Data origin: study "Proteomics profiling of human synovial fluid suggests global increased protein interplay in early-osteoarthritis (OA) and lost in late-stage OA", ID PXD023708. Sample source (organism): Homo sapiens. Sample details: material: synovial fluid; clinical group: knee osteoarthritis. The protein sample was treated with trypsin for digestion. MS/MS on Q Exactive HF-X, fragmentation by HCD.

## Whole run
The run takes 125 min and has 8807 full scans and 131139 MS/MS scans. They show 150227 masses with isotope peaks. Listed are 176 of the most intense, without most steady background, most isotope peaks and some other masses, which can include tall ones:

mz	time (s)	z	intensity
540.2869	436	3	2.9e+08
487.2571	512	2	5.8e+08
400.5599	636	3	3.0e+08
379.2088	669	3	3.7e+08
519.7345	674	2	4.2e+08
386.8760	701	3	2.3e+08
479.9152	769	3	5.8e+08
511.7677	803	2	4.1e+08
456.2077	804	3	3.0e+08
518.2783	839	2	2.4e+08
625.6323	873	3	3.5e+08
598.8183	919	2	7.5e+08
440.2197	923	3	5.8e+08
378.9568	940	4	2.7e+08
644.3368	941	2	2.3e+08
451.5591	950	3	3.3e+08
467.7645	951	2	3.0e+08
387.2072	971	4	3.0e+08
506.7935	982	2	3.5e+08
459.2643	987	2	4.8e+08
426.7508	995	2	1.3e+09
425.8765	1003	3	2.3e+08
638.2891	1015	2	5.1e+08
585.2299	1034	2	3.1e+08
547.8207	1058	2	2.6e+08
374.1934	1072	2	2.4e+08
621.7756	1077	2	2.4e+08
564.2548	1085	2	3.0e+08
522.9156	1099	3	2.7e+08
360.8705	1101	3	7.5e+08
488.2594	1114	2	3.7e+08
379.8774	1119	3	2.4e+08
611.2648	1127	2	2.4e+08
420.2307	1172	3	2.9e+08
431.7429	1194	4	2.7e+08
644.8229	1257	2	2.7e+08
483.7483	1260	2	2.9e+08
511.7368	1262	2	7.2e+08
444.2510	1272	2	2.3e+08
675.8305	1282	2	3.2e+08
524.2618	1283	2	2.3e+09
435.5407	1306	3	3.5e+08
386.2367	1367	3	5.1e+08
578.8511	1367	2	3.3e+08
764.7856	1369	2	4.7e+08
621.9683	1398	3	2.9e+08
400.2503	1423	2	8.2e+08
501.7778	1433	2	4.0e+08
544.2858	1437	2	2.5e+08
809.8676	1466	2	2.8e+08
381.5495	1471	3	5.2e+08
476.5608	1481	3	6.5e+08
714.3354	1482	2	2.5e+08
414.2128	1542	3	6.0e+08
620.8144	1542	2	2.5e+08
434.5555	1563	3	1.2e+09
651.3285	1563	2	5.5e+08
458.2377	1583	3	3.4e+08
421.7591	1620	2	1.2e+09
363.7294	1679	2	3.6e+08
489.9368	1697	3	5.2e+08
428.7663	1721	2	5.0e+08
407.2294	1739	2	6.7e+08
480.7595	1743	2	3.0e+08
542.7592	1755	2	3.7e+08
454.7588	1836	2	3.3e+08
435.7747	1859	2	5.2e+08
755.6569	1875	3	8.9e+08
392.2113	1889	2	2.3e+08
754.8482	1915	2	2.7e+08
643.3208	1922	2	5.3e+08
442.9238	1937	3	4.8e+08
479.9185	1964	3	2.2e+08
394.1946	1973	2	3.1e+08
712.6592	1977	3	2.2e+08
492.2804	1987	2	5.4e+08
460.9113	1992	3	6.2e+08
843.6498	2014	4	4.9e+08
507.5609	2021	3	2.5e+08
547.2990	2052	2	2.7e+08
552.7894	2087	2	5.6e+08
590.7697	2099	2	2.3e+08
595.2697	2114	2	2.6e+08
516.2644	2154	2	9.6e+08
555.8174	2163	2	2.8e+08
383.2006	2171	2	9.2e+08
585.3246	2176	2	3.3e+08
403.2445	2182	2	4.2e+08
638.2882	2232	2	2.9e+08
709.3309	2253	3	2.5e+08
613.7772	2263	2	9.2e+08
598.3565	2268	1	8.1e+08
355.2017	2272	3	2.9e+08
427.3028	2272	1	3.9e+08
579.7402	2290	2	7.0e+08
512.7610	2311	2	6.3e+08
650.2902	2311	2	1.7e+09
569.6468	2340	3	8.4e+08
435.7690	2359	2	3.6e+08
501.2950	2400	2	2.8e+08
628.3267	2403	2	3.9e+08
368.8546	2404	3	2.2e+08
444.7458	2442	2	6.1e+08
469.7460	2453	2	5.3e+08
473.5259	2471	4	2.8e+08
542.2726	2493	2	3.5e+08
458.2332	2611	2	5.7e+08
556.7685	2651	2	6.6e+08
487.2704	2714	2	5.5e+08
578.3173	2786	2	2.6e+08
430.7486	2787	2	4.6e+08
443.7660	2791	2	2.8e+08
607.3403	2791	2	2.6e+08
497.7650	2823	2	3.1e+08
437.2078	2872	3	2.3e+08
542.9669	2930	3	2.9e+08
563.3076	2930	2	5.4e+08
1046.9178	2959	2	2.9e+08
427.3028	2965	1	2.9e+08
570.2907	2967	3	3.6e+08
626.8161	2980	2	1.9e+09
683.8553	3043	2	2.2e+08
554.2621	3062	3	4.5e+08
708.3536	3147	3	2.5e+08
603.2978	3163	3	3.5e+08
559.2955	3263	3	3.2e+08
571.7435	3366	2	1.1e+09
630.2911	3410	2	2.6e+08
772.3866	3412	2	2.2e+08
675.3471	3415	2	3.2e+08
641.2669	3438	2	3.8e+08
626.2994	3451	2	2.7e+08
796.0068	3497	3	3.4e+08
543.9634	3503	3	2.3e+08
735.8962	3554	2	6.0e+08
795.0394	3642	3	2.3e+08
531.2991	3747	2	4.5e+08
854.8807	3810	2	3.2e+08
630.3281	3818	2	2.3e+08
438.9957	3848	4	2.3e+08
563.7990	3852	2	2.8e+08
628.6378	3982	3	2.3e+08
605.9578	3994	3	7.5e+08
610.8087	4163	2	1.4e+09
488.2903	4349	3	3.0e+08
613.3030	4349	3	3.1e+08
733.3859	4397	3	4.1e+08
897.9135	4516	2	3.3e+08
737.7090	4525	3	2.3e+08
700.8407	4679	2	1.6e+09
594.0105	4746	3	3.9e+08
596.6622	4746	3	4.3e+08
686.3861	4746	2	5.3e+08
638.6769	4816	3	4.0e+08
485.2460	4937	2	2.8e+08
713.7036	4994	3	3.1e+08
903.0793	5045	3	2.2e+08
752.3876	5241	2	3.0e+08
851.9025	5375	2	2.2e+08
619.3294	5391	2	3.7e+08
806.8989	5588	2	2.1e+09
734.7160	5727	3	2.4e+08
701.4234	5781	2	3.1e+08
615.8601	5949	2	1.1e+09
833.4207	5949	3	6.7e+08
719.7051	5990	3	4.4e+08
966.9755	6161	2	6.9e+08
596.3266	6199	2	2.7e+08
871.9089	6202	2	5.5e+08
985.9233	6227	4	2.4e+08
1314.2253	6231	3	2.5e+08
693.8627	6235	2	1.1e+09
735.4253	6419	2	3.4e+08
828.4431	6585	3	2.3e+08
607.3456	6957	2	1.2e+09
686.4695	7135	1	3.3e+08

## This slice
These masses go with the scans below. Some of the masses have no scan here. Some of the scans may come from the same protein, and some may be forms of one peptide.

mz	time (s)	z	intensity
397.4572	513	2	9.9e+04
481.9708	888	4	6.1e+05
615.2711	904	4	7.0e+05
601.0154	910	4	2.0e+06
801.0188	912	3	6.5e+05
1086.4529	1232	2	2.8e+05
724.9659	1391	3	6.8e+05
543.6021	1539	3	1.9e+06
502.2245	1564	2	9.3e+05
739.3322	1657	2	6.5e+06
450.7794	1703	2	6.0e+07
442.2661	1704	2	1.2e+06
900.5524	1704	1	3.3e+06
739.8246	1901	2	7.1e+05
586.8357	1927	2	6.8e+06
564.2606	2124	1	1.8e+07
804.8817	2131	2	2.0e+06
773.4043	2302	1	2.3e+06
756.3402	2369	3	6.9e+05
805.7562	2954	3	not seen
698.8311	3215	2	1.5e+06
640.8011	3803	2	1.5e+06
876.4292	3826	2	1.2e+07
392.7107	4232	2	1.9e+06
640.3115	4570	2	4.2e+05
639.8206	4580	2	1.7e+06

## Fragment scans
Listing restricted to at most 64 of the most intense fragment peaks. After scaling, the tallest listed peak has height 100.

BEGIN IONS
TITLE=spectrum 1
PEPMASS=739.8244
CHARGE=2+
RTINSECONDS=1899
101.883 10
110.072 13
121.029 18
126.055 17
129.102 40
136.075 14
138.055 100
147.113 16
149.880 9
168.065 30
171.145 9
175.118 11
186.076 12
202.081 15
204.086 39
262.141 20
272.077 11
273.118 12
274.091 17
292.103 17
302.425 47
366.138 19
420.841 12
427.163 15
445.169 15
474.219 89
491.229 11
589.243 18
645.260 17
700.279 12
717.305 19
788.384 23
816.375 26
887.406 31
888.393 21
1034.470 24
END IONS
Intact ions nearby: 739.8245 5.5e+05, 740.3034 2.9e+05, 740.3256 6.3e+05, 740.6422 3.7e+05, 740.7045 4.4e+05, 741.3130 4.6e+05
Rank 1: GDSGGAFAVQDPN[+0.9840]DK [almost certain, 98%]
Source protein: Complement C1s subcomponent (C1S, P09871)
Labelled peaks: 129.102 -> y1-H2O, 147.113 -> y1, 202.081 -> internal SGG, 262.141 -> y2, 273.118 -> internal SGGA, 427.163 -> b6-H2O, 445.169 -> b6, 474.219 -> y4, 589.243 -> y5, 645.260 -> b8-H2O, 700.279 -> y6-NH3, 717.305 -> y6, 816.375 -> y7, 887.406 -> y8, 1034.470 -> y9

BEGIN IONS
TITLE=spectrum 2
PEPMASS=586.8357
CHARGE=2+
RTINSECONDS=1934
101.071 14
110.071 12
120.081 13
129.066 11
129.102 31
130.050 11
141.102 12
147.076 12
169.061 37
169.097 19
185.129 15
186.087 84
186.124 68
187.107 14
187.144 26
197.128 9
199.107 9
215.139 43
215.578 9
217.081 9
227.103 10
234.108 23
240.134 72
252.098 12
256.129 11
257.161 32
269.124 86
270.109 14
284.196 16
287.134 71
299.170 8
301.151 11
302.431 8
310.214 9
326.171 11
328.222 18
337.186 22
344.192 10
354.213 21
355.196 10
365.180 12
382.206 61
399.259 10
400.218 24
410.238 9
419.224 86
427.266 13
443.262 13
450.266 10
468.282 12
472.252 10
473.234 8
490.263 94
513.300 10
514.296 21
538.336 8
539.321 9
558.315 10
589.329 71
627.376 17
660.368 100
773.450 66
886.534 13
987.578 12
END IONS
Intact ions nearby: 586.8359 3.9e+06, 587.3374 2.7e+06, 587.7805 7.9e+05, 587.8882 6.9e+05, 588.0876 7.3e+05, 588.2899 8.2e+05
Rank 1: GQTLLAVAK[+57.0215]SQ [highly likely, 90%]
Source protein: Leucine-rich alpha-2-glycoprotein (LRG1, P02750)
Labelled peaks: 101.071 -> imm(Q), 129.066 -> y1-H2O, 130.050 -> y1-NH3, 147.076 -> y1, 169.061 -> b2-NH3, 185.129 -> internal LA, 186.087 -> b2, 187.144 -> internal TL-CO, 197.128 -> internal TL-H2O, 215.139 -> internal TL, 217.081 -> y2-NH3, 234.108 -> y2, 257.161 -> internal AK[+57.0215], 269.124 -> b3-H2O, 270.109 -> b3-NH3, 284.196 -> internal LAV, 287.134 -> b3, 310.214 -> internal TLL-H2O, 328.222 -> internal TLL, 344.192 -> internal AK[+57.0215]S, 382.206 -> b4-H2O, 399.259 -> internal TLLA, 400.218 -> b4, 419.224 -> y3, 427.266 -> internal AVAK[+57.0215], 443.262 -> internal VAK[+57.0215]S, 472.252 -> y4-H2O, 473.234 -> y4-NH3, 490.263 -> y4, 513.300 -> b5, 589.329 -> y5, 660.368 -> y6, 773.450 -> y7, 886.534 -> y8, 987.578 -> y9

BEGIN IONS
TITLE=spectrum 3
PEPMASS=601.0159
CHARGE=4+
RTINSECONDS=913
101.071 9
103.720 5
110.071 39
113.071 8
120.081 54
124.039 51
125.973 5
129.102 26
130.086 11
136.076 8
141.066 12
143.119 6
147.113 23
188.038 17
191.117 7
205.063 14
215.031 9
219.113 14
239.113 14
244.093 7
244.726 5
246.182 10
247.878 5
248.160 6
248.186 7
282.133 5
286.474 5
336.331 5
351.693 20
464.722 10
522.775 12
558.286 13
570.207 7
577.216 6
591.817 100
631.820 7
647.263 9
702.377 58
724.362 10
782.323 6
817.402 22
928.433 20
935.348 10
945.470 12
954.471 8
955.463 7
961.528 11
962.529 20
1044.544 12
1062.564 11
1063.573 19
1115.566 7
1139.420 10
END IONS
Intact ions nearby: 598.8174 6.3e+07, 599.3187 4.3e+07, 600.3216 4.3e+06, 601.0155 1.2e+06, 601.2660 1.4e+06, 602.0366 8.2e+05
Rank 1: GM[+15.9949]DSC[+57.0215]KGDSGGAFAVQDPNDKTK [highly likely, 90%]
Source protein: Complement C1s subcomponent (C1S, P09871)
Labelled peaks: 101.071 -> imm(Q), 120.081 -> imm(F), 129.102 -> y1-H2O, 130.086 -> y1-NH3, 141.066 -> b2-CH4SO, 147.113 -> y1, 191.117 -> internal AF-CO, 205.063 -> b2, 219.113 -> internal AF, 244.093 -> internal QD, 248.160 -> y2, 351.693 -> y6++, 464.722 -> y8-NH3++, 522.775 -> y9++, 558.286 -> y10++, 570.207 -> b12++, 631.820 -> y11++, 702.377 -> y6, 724.362 -> y14++, 817.402 -> y7, 928.433 -> y8-NH3, 945.470 -> y8, 1044.544 -> y9, 1115.566 -> y10, 1139.420 -> b12

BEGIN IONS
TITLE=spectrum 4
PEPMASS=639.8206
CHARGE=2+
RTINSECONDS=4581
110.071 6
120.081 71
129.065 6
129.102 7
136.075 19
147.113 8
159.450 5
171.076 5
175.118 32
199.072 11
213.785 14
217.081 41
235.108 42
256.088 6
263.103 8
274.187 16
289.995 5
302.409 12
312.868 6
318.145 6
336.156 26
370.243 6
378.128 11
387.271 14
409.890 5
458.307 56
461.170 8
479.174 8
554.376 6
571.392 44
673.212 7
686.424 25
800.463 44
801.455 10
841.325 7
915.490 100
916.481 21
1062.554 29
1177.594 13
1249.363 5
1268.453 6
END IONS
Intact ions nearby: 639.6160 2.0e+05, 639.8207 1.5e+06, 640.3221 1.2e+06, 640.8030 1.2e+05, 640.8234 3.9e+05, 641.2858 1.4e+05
Rank 1: TN[+0.9840]FDNDIALVR [almost certain, 99%]
Source protein: Complement C1s subcomponent (C1S, P09871)
Labelled peaks: 120.081 -> imm(F), 175.118 -> y1, 199.072 -> b2-H2O, 217.081 -> b2, 235.108 -> internal N[+0.9840]F-CO, 263.103 -> internal N[+0.9840]F, 274.187 -> y2, 336.156 -> a3, 370.243 -> y3-NH3, 378.128 -> internal N[+0.9840]FD, 387.271 -> y3, 458.307 -> y4, 461.170 -> b4-H2O, 479.174 -> b4, 571.392 -> y5, 686.424 -> y6, 800.463 -> y7, 915.490 -> y8, 1062.554 -> y9, 1177.594 -> y10

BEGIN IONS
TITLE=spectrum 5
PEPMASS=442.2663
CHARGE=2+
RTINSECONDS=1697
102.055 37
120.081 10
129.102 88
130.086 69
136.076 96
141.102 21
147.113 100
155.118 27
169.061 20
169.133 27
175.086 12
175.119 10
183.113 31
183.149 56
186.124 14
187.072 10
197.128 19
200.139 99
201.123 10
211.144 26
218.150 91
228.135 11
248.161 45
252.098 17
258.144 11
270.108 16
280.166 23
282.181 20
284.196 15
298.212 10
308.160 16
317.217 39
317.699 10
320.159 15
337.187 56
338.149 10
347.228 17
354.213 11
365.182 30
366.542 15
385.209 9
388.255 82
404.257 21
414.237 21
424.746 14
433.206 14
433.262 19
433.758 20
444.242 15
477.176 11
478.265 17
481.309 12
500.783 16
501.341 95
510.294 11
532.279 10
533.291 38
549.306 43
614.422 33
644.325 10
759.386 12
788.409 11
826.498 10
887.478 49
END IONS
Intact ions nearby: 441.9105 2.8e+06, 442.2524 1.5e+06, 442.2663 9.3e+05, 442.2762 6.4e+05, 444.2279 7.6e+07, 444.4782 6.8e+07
Rank 1: GQ[-17.0265]TLLAVAK [more likely than not, 70%]
Source protein: Leucine-rich alpha-2-glycoprotein (LRG1, P02750), if the peptide is right
Labelled peaks: 129.102 -> y1-H2O, 130.086 -> y1-NH3, 147.113 -> y1, 169.061 -> b2, 200.139 -> y2-H2O, 201.123 -> y2-NH3, 218.150 -> y2, 252.098 -> b3-H2O, 270.108 -> b3, 284.196 -> internal LAV, 298.212 -> internal LLA, 317.217 -> y3, 365.182 -> b4-H2O, 388.255 -> y4, 433.262 -> prec-H2O++, 433.758 -> prec-NH3++, 478.265 -> b5-H2O, 501.341 -> y5, 549.306 -> b6-H2O, 614.422 -> y6, 826.498 -> y8

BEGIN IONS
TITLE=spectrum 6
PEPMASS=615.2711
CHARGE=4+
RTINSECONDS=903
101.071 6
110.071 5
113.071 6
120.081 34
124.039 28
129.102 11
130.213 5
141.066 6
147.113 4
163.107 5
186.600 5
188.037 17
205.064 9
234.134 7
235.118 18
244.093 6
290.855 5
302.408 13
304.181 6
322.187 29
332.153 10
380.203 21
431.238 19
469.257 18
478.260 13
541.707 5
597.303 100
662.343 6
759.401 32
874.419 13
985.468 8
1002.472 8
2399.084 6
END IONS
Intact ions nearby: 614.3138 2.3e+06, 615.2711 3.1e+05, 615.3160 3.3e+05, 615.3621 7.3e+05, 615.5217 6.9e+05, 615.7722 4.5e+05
Rank 1: GM[+15.9949]DSC[+57.0215]KGDSGGAFAVQDPNDK[+57.0215]TK [less likely, 35%]
Source protein: Complement C1s subcomponent (C1S, P09871), if the peptide is right
Labelled peaks: 101.071 -> imm(Q), 120.081 -> imm(F), 129.102 -> y1-H2O, 141.066 -> b2-CH4SO, 147.113 -> y1, 205.064 -> b2, 380.203 -> y6++, 662.343 -> y5, 759.401 -> y6, 874.419 -> y7, 985.468 -> y8-NH3, 1002.472 -> y8

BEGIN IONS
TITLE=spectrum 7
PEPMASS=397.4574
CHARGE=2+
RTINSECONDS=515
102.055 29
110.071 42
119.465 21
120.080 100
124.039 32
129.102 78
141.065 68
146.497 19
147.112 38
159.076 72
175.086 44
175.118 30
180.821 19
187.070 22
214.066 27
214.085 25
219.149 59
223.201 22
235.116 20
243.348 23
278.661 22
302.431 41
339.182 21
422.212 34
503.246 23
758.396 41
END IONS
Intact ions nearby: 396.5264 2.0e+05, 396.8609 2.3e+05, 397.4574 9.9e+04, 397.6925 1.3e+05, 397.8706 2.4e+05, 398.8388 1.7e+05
Rank 1: unknown

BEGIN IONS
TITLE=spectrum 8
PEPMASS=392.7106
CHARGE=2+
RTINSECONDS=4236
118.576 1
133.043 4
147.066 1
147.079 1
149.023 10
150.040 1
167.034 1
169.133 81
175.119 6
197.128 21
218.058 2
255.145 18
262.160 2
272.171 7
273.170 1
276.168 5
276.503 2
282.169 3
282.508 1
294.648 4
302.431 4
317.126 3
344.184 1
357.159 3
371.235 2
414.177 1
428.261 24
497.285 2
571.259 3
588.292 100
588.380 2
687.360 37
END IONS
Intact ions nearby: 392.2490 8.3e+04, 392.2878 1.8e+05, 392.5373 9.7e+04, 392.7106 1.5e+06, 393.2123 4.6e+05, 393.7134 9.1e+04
Rank 1: PVC[+57.0215]GVPR [almost certain, 99%]
Source protein: Complement C1s subcomponent (C1S, P09871)
Labelled peaks: 133.043 -> imm(C(cam)), 169.133 -> a2, 175.119 -> y1, 197.128 -> b2, 218.058 -> internal C[+57.0215]G, 255.145 -> y2-NH3, 272.171 -> y2, 294.648 -> y5++, 317.126 -> internal VC[+57.0215]G, 344.184 -> y6++, 357.159 -> b3, 371.235 -> y3, 414.177 -> b4, 428.261 -> y4, 571.259 -> y5-NH3, 588.292 -> y5, 687.360 -> y6

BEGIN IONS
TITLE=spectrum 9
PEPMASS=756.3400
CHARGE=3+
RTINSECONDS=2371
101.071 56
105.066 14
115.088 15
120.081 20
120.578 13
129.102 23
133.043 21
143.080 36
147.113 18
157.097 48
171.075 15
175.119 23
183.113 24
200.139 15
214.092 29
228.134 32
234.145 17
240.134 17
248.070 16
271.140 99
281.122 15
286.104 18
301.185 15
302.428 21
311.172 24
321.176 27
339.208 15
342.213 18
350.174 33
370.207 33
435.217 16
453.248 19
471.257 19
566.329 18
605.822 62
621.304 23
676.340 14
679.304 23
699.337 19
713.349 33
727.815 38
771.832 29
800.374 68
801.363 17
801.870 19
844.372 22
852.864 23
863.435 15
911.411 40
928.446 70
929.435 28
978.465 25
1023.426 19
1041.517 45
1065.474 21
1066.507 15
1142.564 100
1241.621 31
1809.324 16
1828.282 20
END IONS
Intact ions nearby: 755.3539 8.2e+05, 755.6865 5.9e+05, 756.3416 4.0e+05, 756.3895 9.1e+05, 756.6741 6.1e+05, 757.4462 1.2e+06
Rank 1: VGATSFYSTC[+57.0215]QSNGK[+58.0055]WSNSK [less likely, 35%]
Source protein: Complement C1s subcomponent (C1S, P09871), if the peptide is right
Labelled peaks: 101.071 -> imm(Q), 120.081 -> imm(F), 129.102 -> a2, 133.043 -> imm(C(cam)), 147.113 -> y1, 157.097 -> b2, 200.139 -> a3, 228.134 -> b3, 234.145 -> y2, 311.172 -> b4-H2O, 435.217 -> y4, 621.304 -> y5, 727.815 -> y12++, 852.864 -> y14++, 978.465 -> y8

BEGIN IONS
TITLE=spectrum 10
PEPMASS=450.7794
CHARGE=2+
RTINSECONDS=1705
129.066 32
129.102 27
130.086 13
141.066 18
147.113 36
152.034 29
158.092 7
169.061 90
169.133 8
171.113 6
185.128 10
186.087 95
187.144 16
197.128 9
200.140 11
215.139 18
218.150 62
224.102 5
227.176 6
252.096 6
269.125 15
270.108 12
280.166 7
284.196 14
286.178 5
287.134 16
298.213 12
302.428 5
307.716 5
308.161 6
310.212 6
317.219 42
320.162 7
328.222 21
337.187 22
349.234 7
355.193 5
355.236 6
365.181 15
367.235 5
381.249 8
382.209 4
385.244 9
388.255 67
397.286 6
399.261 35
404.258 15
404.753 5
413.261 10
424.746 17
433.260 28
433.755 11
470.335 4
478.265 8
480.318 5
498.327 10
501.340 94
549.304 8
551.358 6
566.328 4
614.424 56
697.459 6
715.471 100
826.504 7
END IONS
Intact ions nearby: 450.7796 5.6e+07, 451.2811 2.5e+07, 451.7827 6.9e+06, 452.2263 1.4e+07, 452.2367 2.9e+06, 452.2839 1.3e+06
Relative to scan 2, the neutral mass is about 272.11 Da lighter. The peaks in common include that scan's b2 and b3. Moved by the same mass: that scan's y3 to 147.113 (y1 here), y4 to 218.150 (y2 here), y5 to 317.219 (y3 here), y6 to 388.255 (y4 here), y7 to 501.340 (y5 here).
Rank 1: GQTLLAVAK [almost certain, 99%]
Source protein: Leucine-rich alpha-2-glycoprotein (LRG1, P02750)
Labelled peaks: 129.102 -> y1-H2O, 130.086 -> y1-NH3, 147.113 -> y1, 158.092 -> a2, 169.061 -> b2-NH3, 171.113 -> internal AV, 185.128 -> internal LA, 186.087 -> b2, 187.144 -> internal TL-CO, 197.128 -> internal TL-H2O, 200.140 -> y2-H2O, 215.139 -> internal TL, 218.150 -> y2, 227.176 -> internal LL, 269.125 -> b3-H2O, 270.108 -> b3-NH3, 284.196 -> internal LAV, 287.134 -> b3, 298.213 -> internal LLA, 307.716 -> y6++, 310.212 -> internal TLL-H2O, 317.219 -> y3, 328.222 -> internal TLL, 349.234 -> y7-H2O++, 355.236 -> internal LAVA, 382.209 -> b4-H2O, 388.255 -> y4, 399.261 -> internal TLLA, 413.261 -> y8-H2O++, 501.340 -> y5, 566.328 -> b6-H2O, 614.424 -> y6, 697.459 -> y7-H2O, 715.471 -> y7, 826.504 -> y8-NH3

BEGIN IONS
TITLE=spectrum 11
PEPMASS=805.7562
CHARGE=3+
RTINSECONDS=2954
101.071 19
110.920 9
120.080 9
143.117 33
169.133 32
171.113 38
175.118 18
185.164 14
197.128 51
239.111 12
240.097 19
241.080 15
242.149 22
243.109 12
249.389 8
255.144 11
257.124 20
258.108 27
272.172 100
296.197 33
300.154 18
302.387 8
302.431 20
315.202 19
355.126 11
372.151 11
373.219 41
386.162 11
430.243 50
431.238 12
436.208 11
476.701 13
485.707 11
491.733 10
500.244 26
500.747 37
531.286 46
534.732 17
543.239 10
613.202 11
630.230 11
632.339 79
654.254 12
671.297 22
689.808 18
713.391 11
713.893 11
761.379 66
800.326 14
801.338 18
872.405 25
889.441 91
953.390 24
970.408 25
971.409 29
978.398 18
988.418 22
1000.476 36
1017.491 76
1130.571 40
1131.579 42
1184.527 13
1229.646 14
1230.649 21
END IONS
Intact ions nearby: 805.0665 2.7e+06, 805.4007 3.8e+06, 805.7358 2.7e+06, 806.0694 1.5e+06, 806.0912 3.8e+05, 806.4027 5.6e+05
Rank 1: no peptide assigned

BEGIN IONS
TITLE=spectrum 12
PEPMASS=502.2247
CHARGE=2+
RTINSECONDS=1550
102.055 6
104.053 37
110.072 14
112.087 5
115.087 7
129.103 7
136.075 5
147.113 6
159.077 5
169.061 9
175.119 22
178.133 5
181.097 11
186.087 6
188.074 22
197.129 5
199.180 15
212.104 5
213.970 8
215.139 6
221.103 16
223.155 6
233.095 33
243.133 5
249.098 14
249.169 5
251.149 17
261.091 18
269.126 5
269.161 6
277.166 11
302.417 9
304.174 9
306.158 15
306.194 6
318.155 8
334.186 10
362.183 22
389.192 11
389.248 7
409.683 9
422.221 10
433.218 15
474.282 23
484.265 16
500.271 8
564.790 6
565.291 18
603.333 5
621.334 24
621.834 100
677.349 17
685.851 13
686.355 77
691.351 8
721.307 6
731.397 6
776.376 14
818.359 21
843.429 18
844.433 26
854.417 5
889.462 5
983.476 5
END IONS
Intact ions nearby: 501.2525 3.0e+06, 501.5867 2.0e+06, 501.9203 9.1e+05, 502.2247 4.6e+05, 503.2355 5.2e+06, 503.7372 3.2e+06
Rank 1: GQPNWDMR [about even, 45%]
Source protein: Leucine-rich alpha-2-glycoprotein (LRG1, P02750), if the peptide is right
Labelled peaks: 104.053 -> imm(M), 112.087 -> imm(R-NH3), 169.061 -> b2-NH3, 175.119 -> y1, 186.087 -> b2, 306.158 -> y2, 409.683 -> y6++, 721.307 -> y5, 818.359 -> y6

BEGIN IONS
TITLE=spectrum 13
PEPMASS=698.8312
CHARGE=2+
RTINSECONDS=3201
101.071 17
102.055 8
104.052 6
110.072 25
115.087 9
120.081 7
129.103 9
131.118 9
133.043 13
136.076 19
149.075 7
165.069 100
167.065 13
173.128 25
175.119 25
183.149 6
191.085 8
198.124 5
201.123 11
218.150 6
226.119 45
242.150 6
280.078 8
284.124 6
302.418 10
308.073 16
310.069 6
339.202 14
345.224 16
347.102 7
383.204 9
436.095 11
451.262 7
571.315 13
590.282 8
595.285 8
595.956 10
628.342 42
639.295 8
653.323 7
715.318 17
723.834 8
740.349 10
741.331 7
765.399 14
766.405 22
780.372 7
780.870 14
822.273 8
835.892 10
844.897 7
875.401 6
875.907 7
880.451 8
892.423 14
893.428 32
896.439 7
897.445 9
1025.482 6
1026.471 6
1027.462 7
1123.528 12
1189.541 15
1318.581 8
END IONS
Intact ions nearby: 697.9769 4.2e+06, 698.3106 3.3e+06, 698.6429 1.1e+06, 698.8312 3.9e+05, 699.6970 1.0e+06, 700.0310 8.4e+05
Rank 1: IC[+57.0215]DQNLSDLYR [highly likely, 90%]
Source protein: Leucine-rich alpha-2-glycoprotein (LRG1, P02750)
Labelled peaks: 101.071 -> imm(Q), 133.043 -> imm(C(cam)), 136.076 -> imm(Y), 175.119 -> y1, 451.262 -> y3, 653.323 -> y5, 766.405 -> y6, 880.451 -> y7, 1123.528 -> y9

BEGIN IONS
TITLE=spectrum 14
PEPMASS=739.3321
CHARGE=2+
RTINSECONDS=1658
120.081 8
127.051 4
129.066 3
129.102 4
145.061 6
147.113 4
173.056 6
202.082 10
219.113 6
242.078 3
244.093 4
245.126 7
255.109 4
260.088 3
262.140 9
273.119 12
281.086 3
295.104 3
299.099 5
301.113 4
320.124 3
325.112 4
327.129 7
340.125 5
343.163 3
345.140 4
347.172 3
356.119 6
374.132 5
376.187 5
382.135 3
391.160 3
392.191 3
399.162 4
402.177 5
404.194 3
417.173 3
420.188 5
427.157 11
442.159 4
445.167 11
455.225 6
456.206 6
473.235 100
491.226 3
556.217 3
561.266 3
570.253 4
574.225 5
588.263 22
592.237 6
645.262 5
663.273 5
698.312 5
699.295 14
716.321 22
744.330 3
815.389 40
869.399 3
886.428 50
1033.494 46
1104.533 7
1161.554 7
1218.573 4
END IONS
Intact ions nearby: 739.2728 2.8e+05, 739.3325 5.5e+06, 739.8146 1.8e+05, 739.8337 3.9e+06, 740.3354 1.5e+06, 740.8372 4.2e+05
Relative to scan 1, the neutral mass is about 0.98 Da lighter. Recurring here: that scan's b6, y1 and y2. Moved by the same mass: scan 1's y4 to 473.235, y5 to 588.263, y6 to 716.321, y7 to 815.389, y8 to 886.428.
Rank 1: GDSGGAFAVQDPNDK [almost certain, 99%]
Source protein: Complement C1s subcomponent (C1S, P09871)
Labelled peaks: 120.081 -> imm(F), 129.066 -> internal GA, 129.102 -> y1-H2O, 145.061 -> a2, 147.113 -> y1, 173.056 -> b2, 202.082 -> internal SGG, 219.113 -> internal AF, 242.078 -> b3-H2O, 244.093 -> internal QD, 260.088 -> b3, 262.140 -> y2, 273.119 -> internal SGGA, 299.099 -> b4-H2O, 327.129 -> internal DPN, 343.163 -> internal VQD, 347.172 -> internal GAFA, 356.119 -> b5-H2O, 374.132 -> b5, 376.187 -> y3, 417.173 -> a6, 427.157 -> b6-H2O, 442.159 -> internal DPND, 445.167 -> b6, 455.225 -> y4-H2O, 456.206 -> y4-NH3, 473.235 -> y4, 570.253 -> y5-H2O, 574.225 -> b7-H2O, 588.263 -> y5, 592.237 -> b7, 645.262 -> b8-H2O, 663.273 -> b8, 698.312 -> y6-H2O, 699.295 -> y6-NH3, 716.321 -> y6, 744.330 -> b9-H2O, 815.389 -> y7, 869.399 -> y8-NH3, 886.428 -> y8, 1033.494 -> y9, 1104.533 -> y10, 1161.554 -> y11, 1218.573 -> y12

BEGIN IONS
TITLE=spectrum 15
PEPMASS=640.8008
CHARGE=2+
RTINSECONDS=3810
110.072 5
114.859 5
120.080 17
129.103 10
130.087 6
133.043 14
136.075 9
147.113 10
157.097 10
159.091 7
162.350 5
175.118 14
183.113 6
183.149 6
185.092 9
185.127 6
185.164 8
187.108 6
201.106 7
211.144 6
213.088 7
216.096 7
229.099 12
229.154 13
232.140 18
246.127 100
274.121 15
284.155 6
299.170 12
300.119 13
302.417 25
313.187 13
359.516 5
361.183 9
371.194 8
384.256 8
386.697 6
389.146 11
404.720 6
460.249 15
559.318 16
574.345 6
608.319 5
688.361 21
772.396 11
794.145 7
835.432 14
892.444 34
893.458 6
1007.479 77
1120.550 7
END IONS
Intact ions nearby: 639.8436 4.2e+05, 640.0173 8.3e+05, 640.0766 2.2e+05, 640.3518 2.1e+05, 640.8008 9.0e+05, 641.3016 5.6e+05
Rank 1: C[+57.0215]LDGFEVVEGR [almost certain, 99%]
Source protein: Complement C1s subcomponent (C1S, P09871)
Labelled peaks: 120.080 -> imm(F), 133.043 -> a1, 175.118 -> y1, 232.140 -> y2, 246.127 -> a2, 274.121 -> b2, 361.183 -> y3, 389.146 -> b3, 460.249 -> y4, 559.318 -> y5, 688.361 -> y6, 835.432 -> y7, 892.444 -> y8, 1007.479 -> y9, 1120.550 -> y10

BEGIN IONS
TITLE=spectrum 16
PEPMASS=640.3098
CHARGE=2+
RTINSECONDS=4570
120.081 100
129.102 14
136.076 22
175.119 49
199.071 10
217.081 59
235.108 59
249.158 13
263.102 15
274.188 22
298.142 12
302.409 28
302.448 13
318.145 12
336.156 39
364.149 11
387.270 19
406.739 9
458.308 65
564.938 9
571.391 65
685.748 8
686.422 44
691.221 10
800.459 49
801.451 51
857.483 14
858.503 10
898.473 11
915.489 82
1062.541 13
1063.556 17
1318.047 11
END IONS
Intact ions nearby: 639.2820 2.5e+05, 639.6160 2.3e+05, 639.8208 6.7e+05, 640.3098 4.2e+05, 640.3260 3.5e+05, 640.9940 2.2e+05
Rank 1: TN[+0.9840]FDNDIALVR picked at isotope +1 [about even, 55%]; alternatively TN[+0.9840]FDN[+0.9840]DIALVR [less likely, 35%]
The extra dalton could be deamidation or an isotope peak.
Source protein: Complement C1s subcomponent (C1S, P09871)
Labelled peaks, taking the likeliest candidate: 120.081 -> imm(F), 175.119 -> y1, 199.071 -> b2-H2O, 217.081 -> b2, 235.108 -> internal N[+0.9840]F-CO, 263.102 -> internal N[+0.9840]F, 274.188 -> y2, 336.156 -> a3, 364.149 -> b3, 387.270 -> y3, 458.308 -> y4, 571.391 -> y5, 686.422 -> y6, 691.221 -> b6-NH3, 800.459 -> y7, 915.489 -> y8

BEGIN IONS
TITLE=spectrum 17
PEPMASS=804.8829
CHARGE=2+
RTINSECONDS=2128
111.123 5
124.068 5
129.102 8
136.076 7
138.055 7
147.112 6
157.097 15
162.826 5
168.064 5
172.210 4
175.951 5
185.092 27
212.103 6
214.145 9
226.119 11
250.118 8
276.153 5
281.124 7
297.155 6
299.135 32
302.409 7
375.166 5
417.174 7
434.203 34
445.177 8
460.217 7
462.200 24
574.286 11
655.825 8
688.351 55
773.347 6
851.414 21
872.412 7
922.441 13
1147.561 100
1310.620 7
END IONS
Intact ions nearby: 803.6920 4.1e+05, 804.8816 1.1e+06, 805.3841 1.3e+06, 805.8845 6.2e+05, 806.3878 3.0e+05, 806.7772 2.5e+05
Rank 1: SPNYPQAYPSEVEK [almost certain, 99%]
Source protein: Complement C1s subcomponent (C1S, P09871)
Labelled peaks: 129.102 -> y1-H2O, 136.076 -> imm(Y), 147.112 -> y1, 157.097 -> a2, 185.092 -> b2, 212.103 -> internal PN, 226.119 -> internal PQ, 276.153 -> y2, 281.124 -> b3-H2O, 297.155 -> internal PQA, 299.135 -> b3, 375.166 -> internal PNY, 434.203 -> a4, 445.177 -> b4-NH3, 460.217 -> internal YPQA, 462.200 -> b4, 574.286 -> y10++, 655.825 -> y11++, 688.351 -> y6, 851.414 -> y7, 922.441 -> y8, 1147.561 -> y10, 1310.620 -> y11

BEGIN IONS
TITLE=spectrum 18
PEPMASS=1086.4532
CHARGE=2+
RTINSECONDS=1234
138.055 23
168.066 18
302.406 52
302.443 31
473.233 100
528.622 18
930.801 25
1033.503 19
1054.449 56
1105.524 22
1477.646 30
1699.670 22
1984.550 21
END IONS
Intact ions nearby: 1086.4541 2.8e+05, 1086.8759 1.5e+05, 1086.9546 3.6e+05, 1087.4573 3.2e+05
Rank 1: GM[+15.9949]DSC[+57.0215]KGDSGGAFAVQDPNDK [about even, 60%]
Source protein: Complement C1s subcomponent (C1S, P09871), if the peptide is right
Labelled peaks: 473.233 -> y4, 1033.503 -> y9, 1054.449 -> prec-CH4SO++, 1477.646 -> y15, 1699.670 -> b17

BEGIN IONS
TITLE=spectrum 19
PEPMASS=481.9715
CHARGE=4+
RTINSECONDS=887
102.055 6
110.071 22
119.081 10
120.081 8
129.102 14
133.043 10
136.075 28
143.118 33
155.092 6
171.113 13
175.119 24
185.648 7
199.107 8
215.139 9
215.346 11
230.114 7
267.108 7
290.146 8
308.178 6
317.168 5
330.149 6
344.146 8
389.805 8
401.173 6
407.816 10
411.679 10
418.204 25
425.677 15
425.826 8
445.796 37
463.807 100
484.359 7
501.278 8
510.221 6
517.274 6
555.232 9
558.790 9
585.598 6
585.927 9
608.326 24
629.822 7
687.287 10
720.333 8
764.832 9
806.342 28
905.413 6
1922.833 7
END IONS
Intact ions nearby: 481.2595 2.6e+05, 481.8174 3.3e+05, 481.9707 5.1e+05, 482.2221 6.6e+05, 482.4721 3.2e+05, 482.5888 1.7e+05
Rank 1: VAPEHEGHYVC[+57.0215]EVQDR [almost certain, 99%]
Source protein: Vascular endothelial growth factor receptor 3 (FLT4, P35916)
Labelled peaks: 102.055 -> imm(E), 110.071 -> imm(H), 133.043 -> imm(C(cam)), 136.075 -> imm(Y), 143.118 -> a2, 171.113 -> b2, 175.119 -> y1, 290.146 -> y2, 401.173 -> y3-NH3, 418.204 -> y3, 510.221 -> y12+++, 517.274 -> y4, 585.598 -> y14+++, 585.927 -> y14+++ iso1, 687.287 -> y11-H2O++, 720.333 -> b7, 764.832 -> y12++, 806.342 -> y6, 905.413 -> y7

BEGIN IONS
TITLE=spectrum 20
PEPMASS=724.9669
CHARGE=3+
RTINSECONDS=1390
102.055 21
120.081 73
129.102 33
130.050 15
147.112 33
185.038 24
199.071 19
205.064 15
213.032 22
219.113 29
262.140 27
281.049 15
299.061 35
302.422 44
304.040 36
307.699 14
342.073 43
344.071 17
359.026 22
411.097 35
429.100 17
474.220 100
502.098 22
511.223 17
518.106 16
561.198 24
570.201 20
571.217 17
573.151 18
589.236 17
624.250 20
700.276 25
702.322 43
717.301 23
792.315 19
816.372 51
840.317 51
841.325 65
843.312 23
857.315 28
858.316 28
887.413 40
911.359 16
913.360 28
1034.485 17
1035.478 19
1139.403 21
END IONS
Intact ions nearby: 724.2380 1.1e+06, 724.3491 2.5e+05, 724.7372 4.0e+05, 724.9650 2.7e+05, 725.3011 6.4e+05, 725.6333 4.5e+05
Against scan 3, the neutral mass is about 228.16 Da lighter. Recurring here: that scan's b2, b12, b12++ and y1. Shifted by that mass: scan 3's y6 to 474.220 (y4 here), y7 to 589.236 (y5 here), y8 to 717.301 (y6 here), y9 to 816.372 (y7 here), y10 to 887.413 (y8 here).
Rank 1: GM[+15.9949]DSC[+57.0215]KGDSGGAFAVQDPN[+0.9840]DK [highly likely, 90%]
Source protein: Complement C1s subcomponent (C1S, P09871)
Labelled peaks: 120.081 -> imm(F), 129.102 -> y1-H2O, 147.112 -> y1, 205.064 -> b2, 219.113 -> internal AF, 262.140 -> y2, 474.220 -> y4, 561.198 -> b12-H2O++, 570.201 -> b12++, 589.236 -> y5, 700.276 -> y6-NH3, 717.301 -> y6, 816.372 -> y7, 841.325 -> b17-H2O++, 887.413 -> y8, 1034.485 -> y9, 1139.403 -> b12

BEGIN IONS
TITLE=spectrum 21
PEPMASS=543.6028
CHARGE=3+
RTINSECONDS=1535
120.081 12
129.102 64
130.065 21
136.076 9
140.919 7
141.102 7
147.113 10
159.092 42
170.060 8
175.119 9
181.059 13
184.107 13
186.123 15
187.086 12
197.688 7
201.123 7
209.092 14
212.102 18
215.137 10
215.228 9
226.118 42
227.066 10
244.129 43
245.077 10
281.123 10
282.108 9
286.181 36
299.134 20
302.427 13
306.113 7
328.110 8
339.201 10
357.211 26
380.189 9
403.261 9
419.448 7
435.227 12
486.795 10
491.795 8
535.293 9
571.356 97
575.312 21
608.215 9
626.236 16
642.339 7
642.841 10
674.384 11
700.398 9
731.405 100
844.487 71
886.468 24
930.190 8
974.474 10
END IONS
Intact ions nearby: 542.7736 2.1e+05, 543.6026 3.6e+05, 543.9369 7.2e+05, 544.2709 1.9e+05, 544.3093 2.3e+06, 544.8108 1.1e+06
Rank 1: EDTPNSVWEPAK[+57.0215]AK [more likely than not, 75%]
Source protein: Complement C1s subcomponent (C1S, P09871), if the peptide is right
Labelled peaks: 129.102 -> y1-H2O, 147.113 -> y1, 159.092 -> imm(W), 201.123 -> y2-NH3, 227.066 -> b2-H2O, 245.077 -> b2, 281.123 -> internal PNS-H2O, 286.181 -> y5++, 299.134 -> internal PNS, 328.110 -> b3-H2O, 403.261 -> y3, 435.227 -> y7-NH3++, 571.356 -> y5, 626.236 -> b6-H2O, 642.339 -> y11++, 642.841 -> y11++ iso1, 700.398 -> y6

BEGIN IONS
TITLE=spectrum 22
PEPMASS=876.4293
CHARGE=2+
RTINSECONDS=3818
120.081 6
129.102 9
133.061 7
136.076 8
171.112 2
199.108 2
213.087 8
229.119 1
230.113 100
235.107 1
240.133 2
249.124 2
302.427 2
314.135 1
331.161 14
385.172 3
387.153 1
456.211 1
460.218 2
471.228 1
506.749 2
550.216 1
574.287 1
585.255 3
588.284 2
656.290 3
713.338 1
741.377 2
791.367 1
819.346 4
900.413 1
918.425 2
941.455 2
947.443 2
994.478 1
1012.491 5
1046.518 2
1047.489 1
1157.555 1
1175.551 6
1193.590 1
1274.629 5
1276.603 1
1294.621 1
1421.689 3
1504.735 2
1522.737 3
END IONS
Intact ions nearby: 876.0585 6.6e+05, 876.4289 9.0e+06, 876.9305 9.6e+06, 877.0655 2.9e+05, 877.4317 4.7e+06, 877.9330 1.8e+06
Rank 1: VEKPTADAEAYVFTPN [almost certain, 99%]
Source protein: Complement C1s subcomponent (C1S, P09871)
Labelled peaks: 120.081 -> imm(F), 133.061 -> y1, 136.076 -> imm(Y), 171.112 -> internal PT-CO, 199.108 -> internal PT, 213.087 -> y2-NH3, 229.119 -> b2, 230.113 -> y2, 235.107 -> internal AY, 249.124 -> internal FT, 314.135 -> y3-NH3, 331.161 -> y3, 385.172 -> internal PTAD, 387.153 -> internal ADAE, 456.211 -> internal PTADA, 460.218 -> y4-H2O, 471.228 -> b9++, 506.749 -> b10++, 585.255 -> internal PTADAE, 588.284 -> b11++, 741.377 -> b7, 941.455 -> b9, 994.478 -> b10-H2O, 1012.491 -> b10, 1157.555 -> b11-H2O, 1175.551 -> b11, 1274.629 -> b12, 1421.689 -> b13, 1504.735 -> b14-H2O, 1522.737 -> b14

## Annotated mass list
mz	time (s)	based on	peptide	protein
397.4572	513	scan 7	unknown	-
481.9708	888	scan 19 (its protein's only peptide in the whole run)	VAPEHEGHYVC[+57.0215]EVQDR	FLT4 (rests on one peptide)
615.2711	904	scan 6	GM[+15.9949]DSC[+57.0215]KGDSGGAFAVQDPNDK[+57.0215]TK (only a guess)	C1S, if the peptide is right
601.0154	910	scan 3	GM[+15.9949]DSC[+57.0215]KGDSGGAFAVQDPNDKTK	C1S
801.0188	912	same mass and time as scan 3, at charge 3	GM[+15.9949]DSC[+57.0215]KGDSGGAFAVQDPNDKTK	C1S
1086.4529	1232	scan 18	GM[+15.9949]DSC[+57.0215]KGDSGGAFAVQDPNDK (uncertain)	C1S, if the peptide is right
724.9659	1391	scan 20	GM[+15.9949]DSC[+57.0215]KGDSGGAFAVQDPN[+0.9840]DK	C1S
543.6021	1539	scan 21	EDTPNSVWEPAK[+57.0215]AK (uncertain)	C1S, if the peptide is right
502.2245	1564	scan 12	GQPNWDMR (only a guess)	LRG1, if the peptide is right
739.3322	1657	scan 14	GDSGGAFAVQDPNDK	C1S
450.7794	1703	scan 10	GQTLLAVAK	LRG1
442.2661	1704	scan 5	GQ[-17.0265]TLLAVAK (uncertain)	LRG1, if the peptide is right
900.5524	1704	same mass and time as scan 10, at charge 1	GQTLLAVAK	LRG1
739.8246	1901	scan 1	GDSGGAFAVQDPN[+0.9840]DK	C1S
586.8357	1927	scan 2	GQTLLAVAK[+57.0215]SQ	LRG1
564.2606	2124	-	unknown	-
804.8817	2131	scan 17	SPNYPQAYPSEVEK	C1S
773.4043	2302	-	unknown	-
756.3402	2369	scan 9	VGATSFYSTC[+57.0215]QSNGK[+58.0055]WSNSK (only a guess)	C1S, if the peptide is right
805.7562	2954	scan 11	unknown	-
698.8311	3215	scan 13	IC[+57.0215]DQNLSDLYR	LRG1
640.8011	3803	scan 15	C[+57.0215]LDGFEVVEGR	C1S
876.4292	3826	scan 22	VEKPTADAEAYVFTPN	C1S
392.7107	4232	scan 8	PVC[+57.0215]GVPR	C1S
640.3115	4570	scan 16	TN[+0.9840]FDNDIALVR picked at isotope +1 (uncertain)	C1S
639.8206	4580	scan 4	TN[+0.9840]FDNDIALVR	C1S

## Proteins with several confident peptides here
- Scans 1, 3, 4, 8, 14, 15, 16, 17, 20 and 22: 8 peptides of Complement C1s subcomponent (C1S, P09871). These scans cover residues 25-38, 321-331, 423-429, 524-534, 600-615 and 624-646 of its 688 residues. Scans 6, 9, 18 and 21 may belong here too.
- Scans 2, 10 and 13: 3 peptides of Leucine-rich alpha-2-glycoprotein (LRG1, P02750). These scans cover residues 302-312 and 337-347 of its 347 residues. Scans 5 and 12 may belong here too.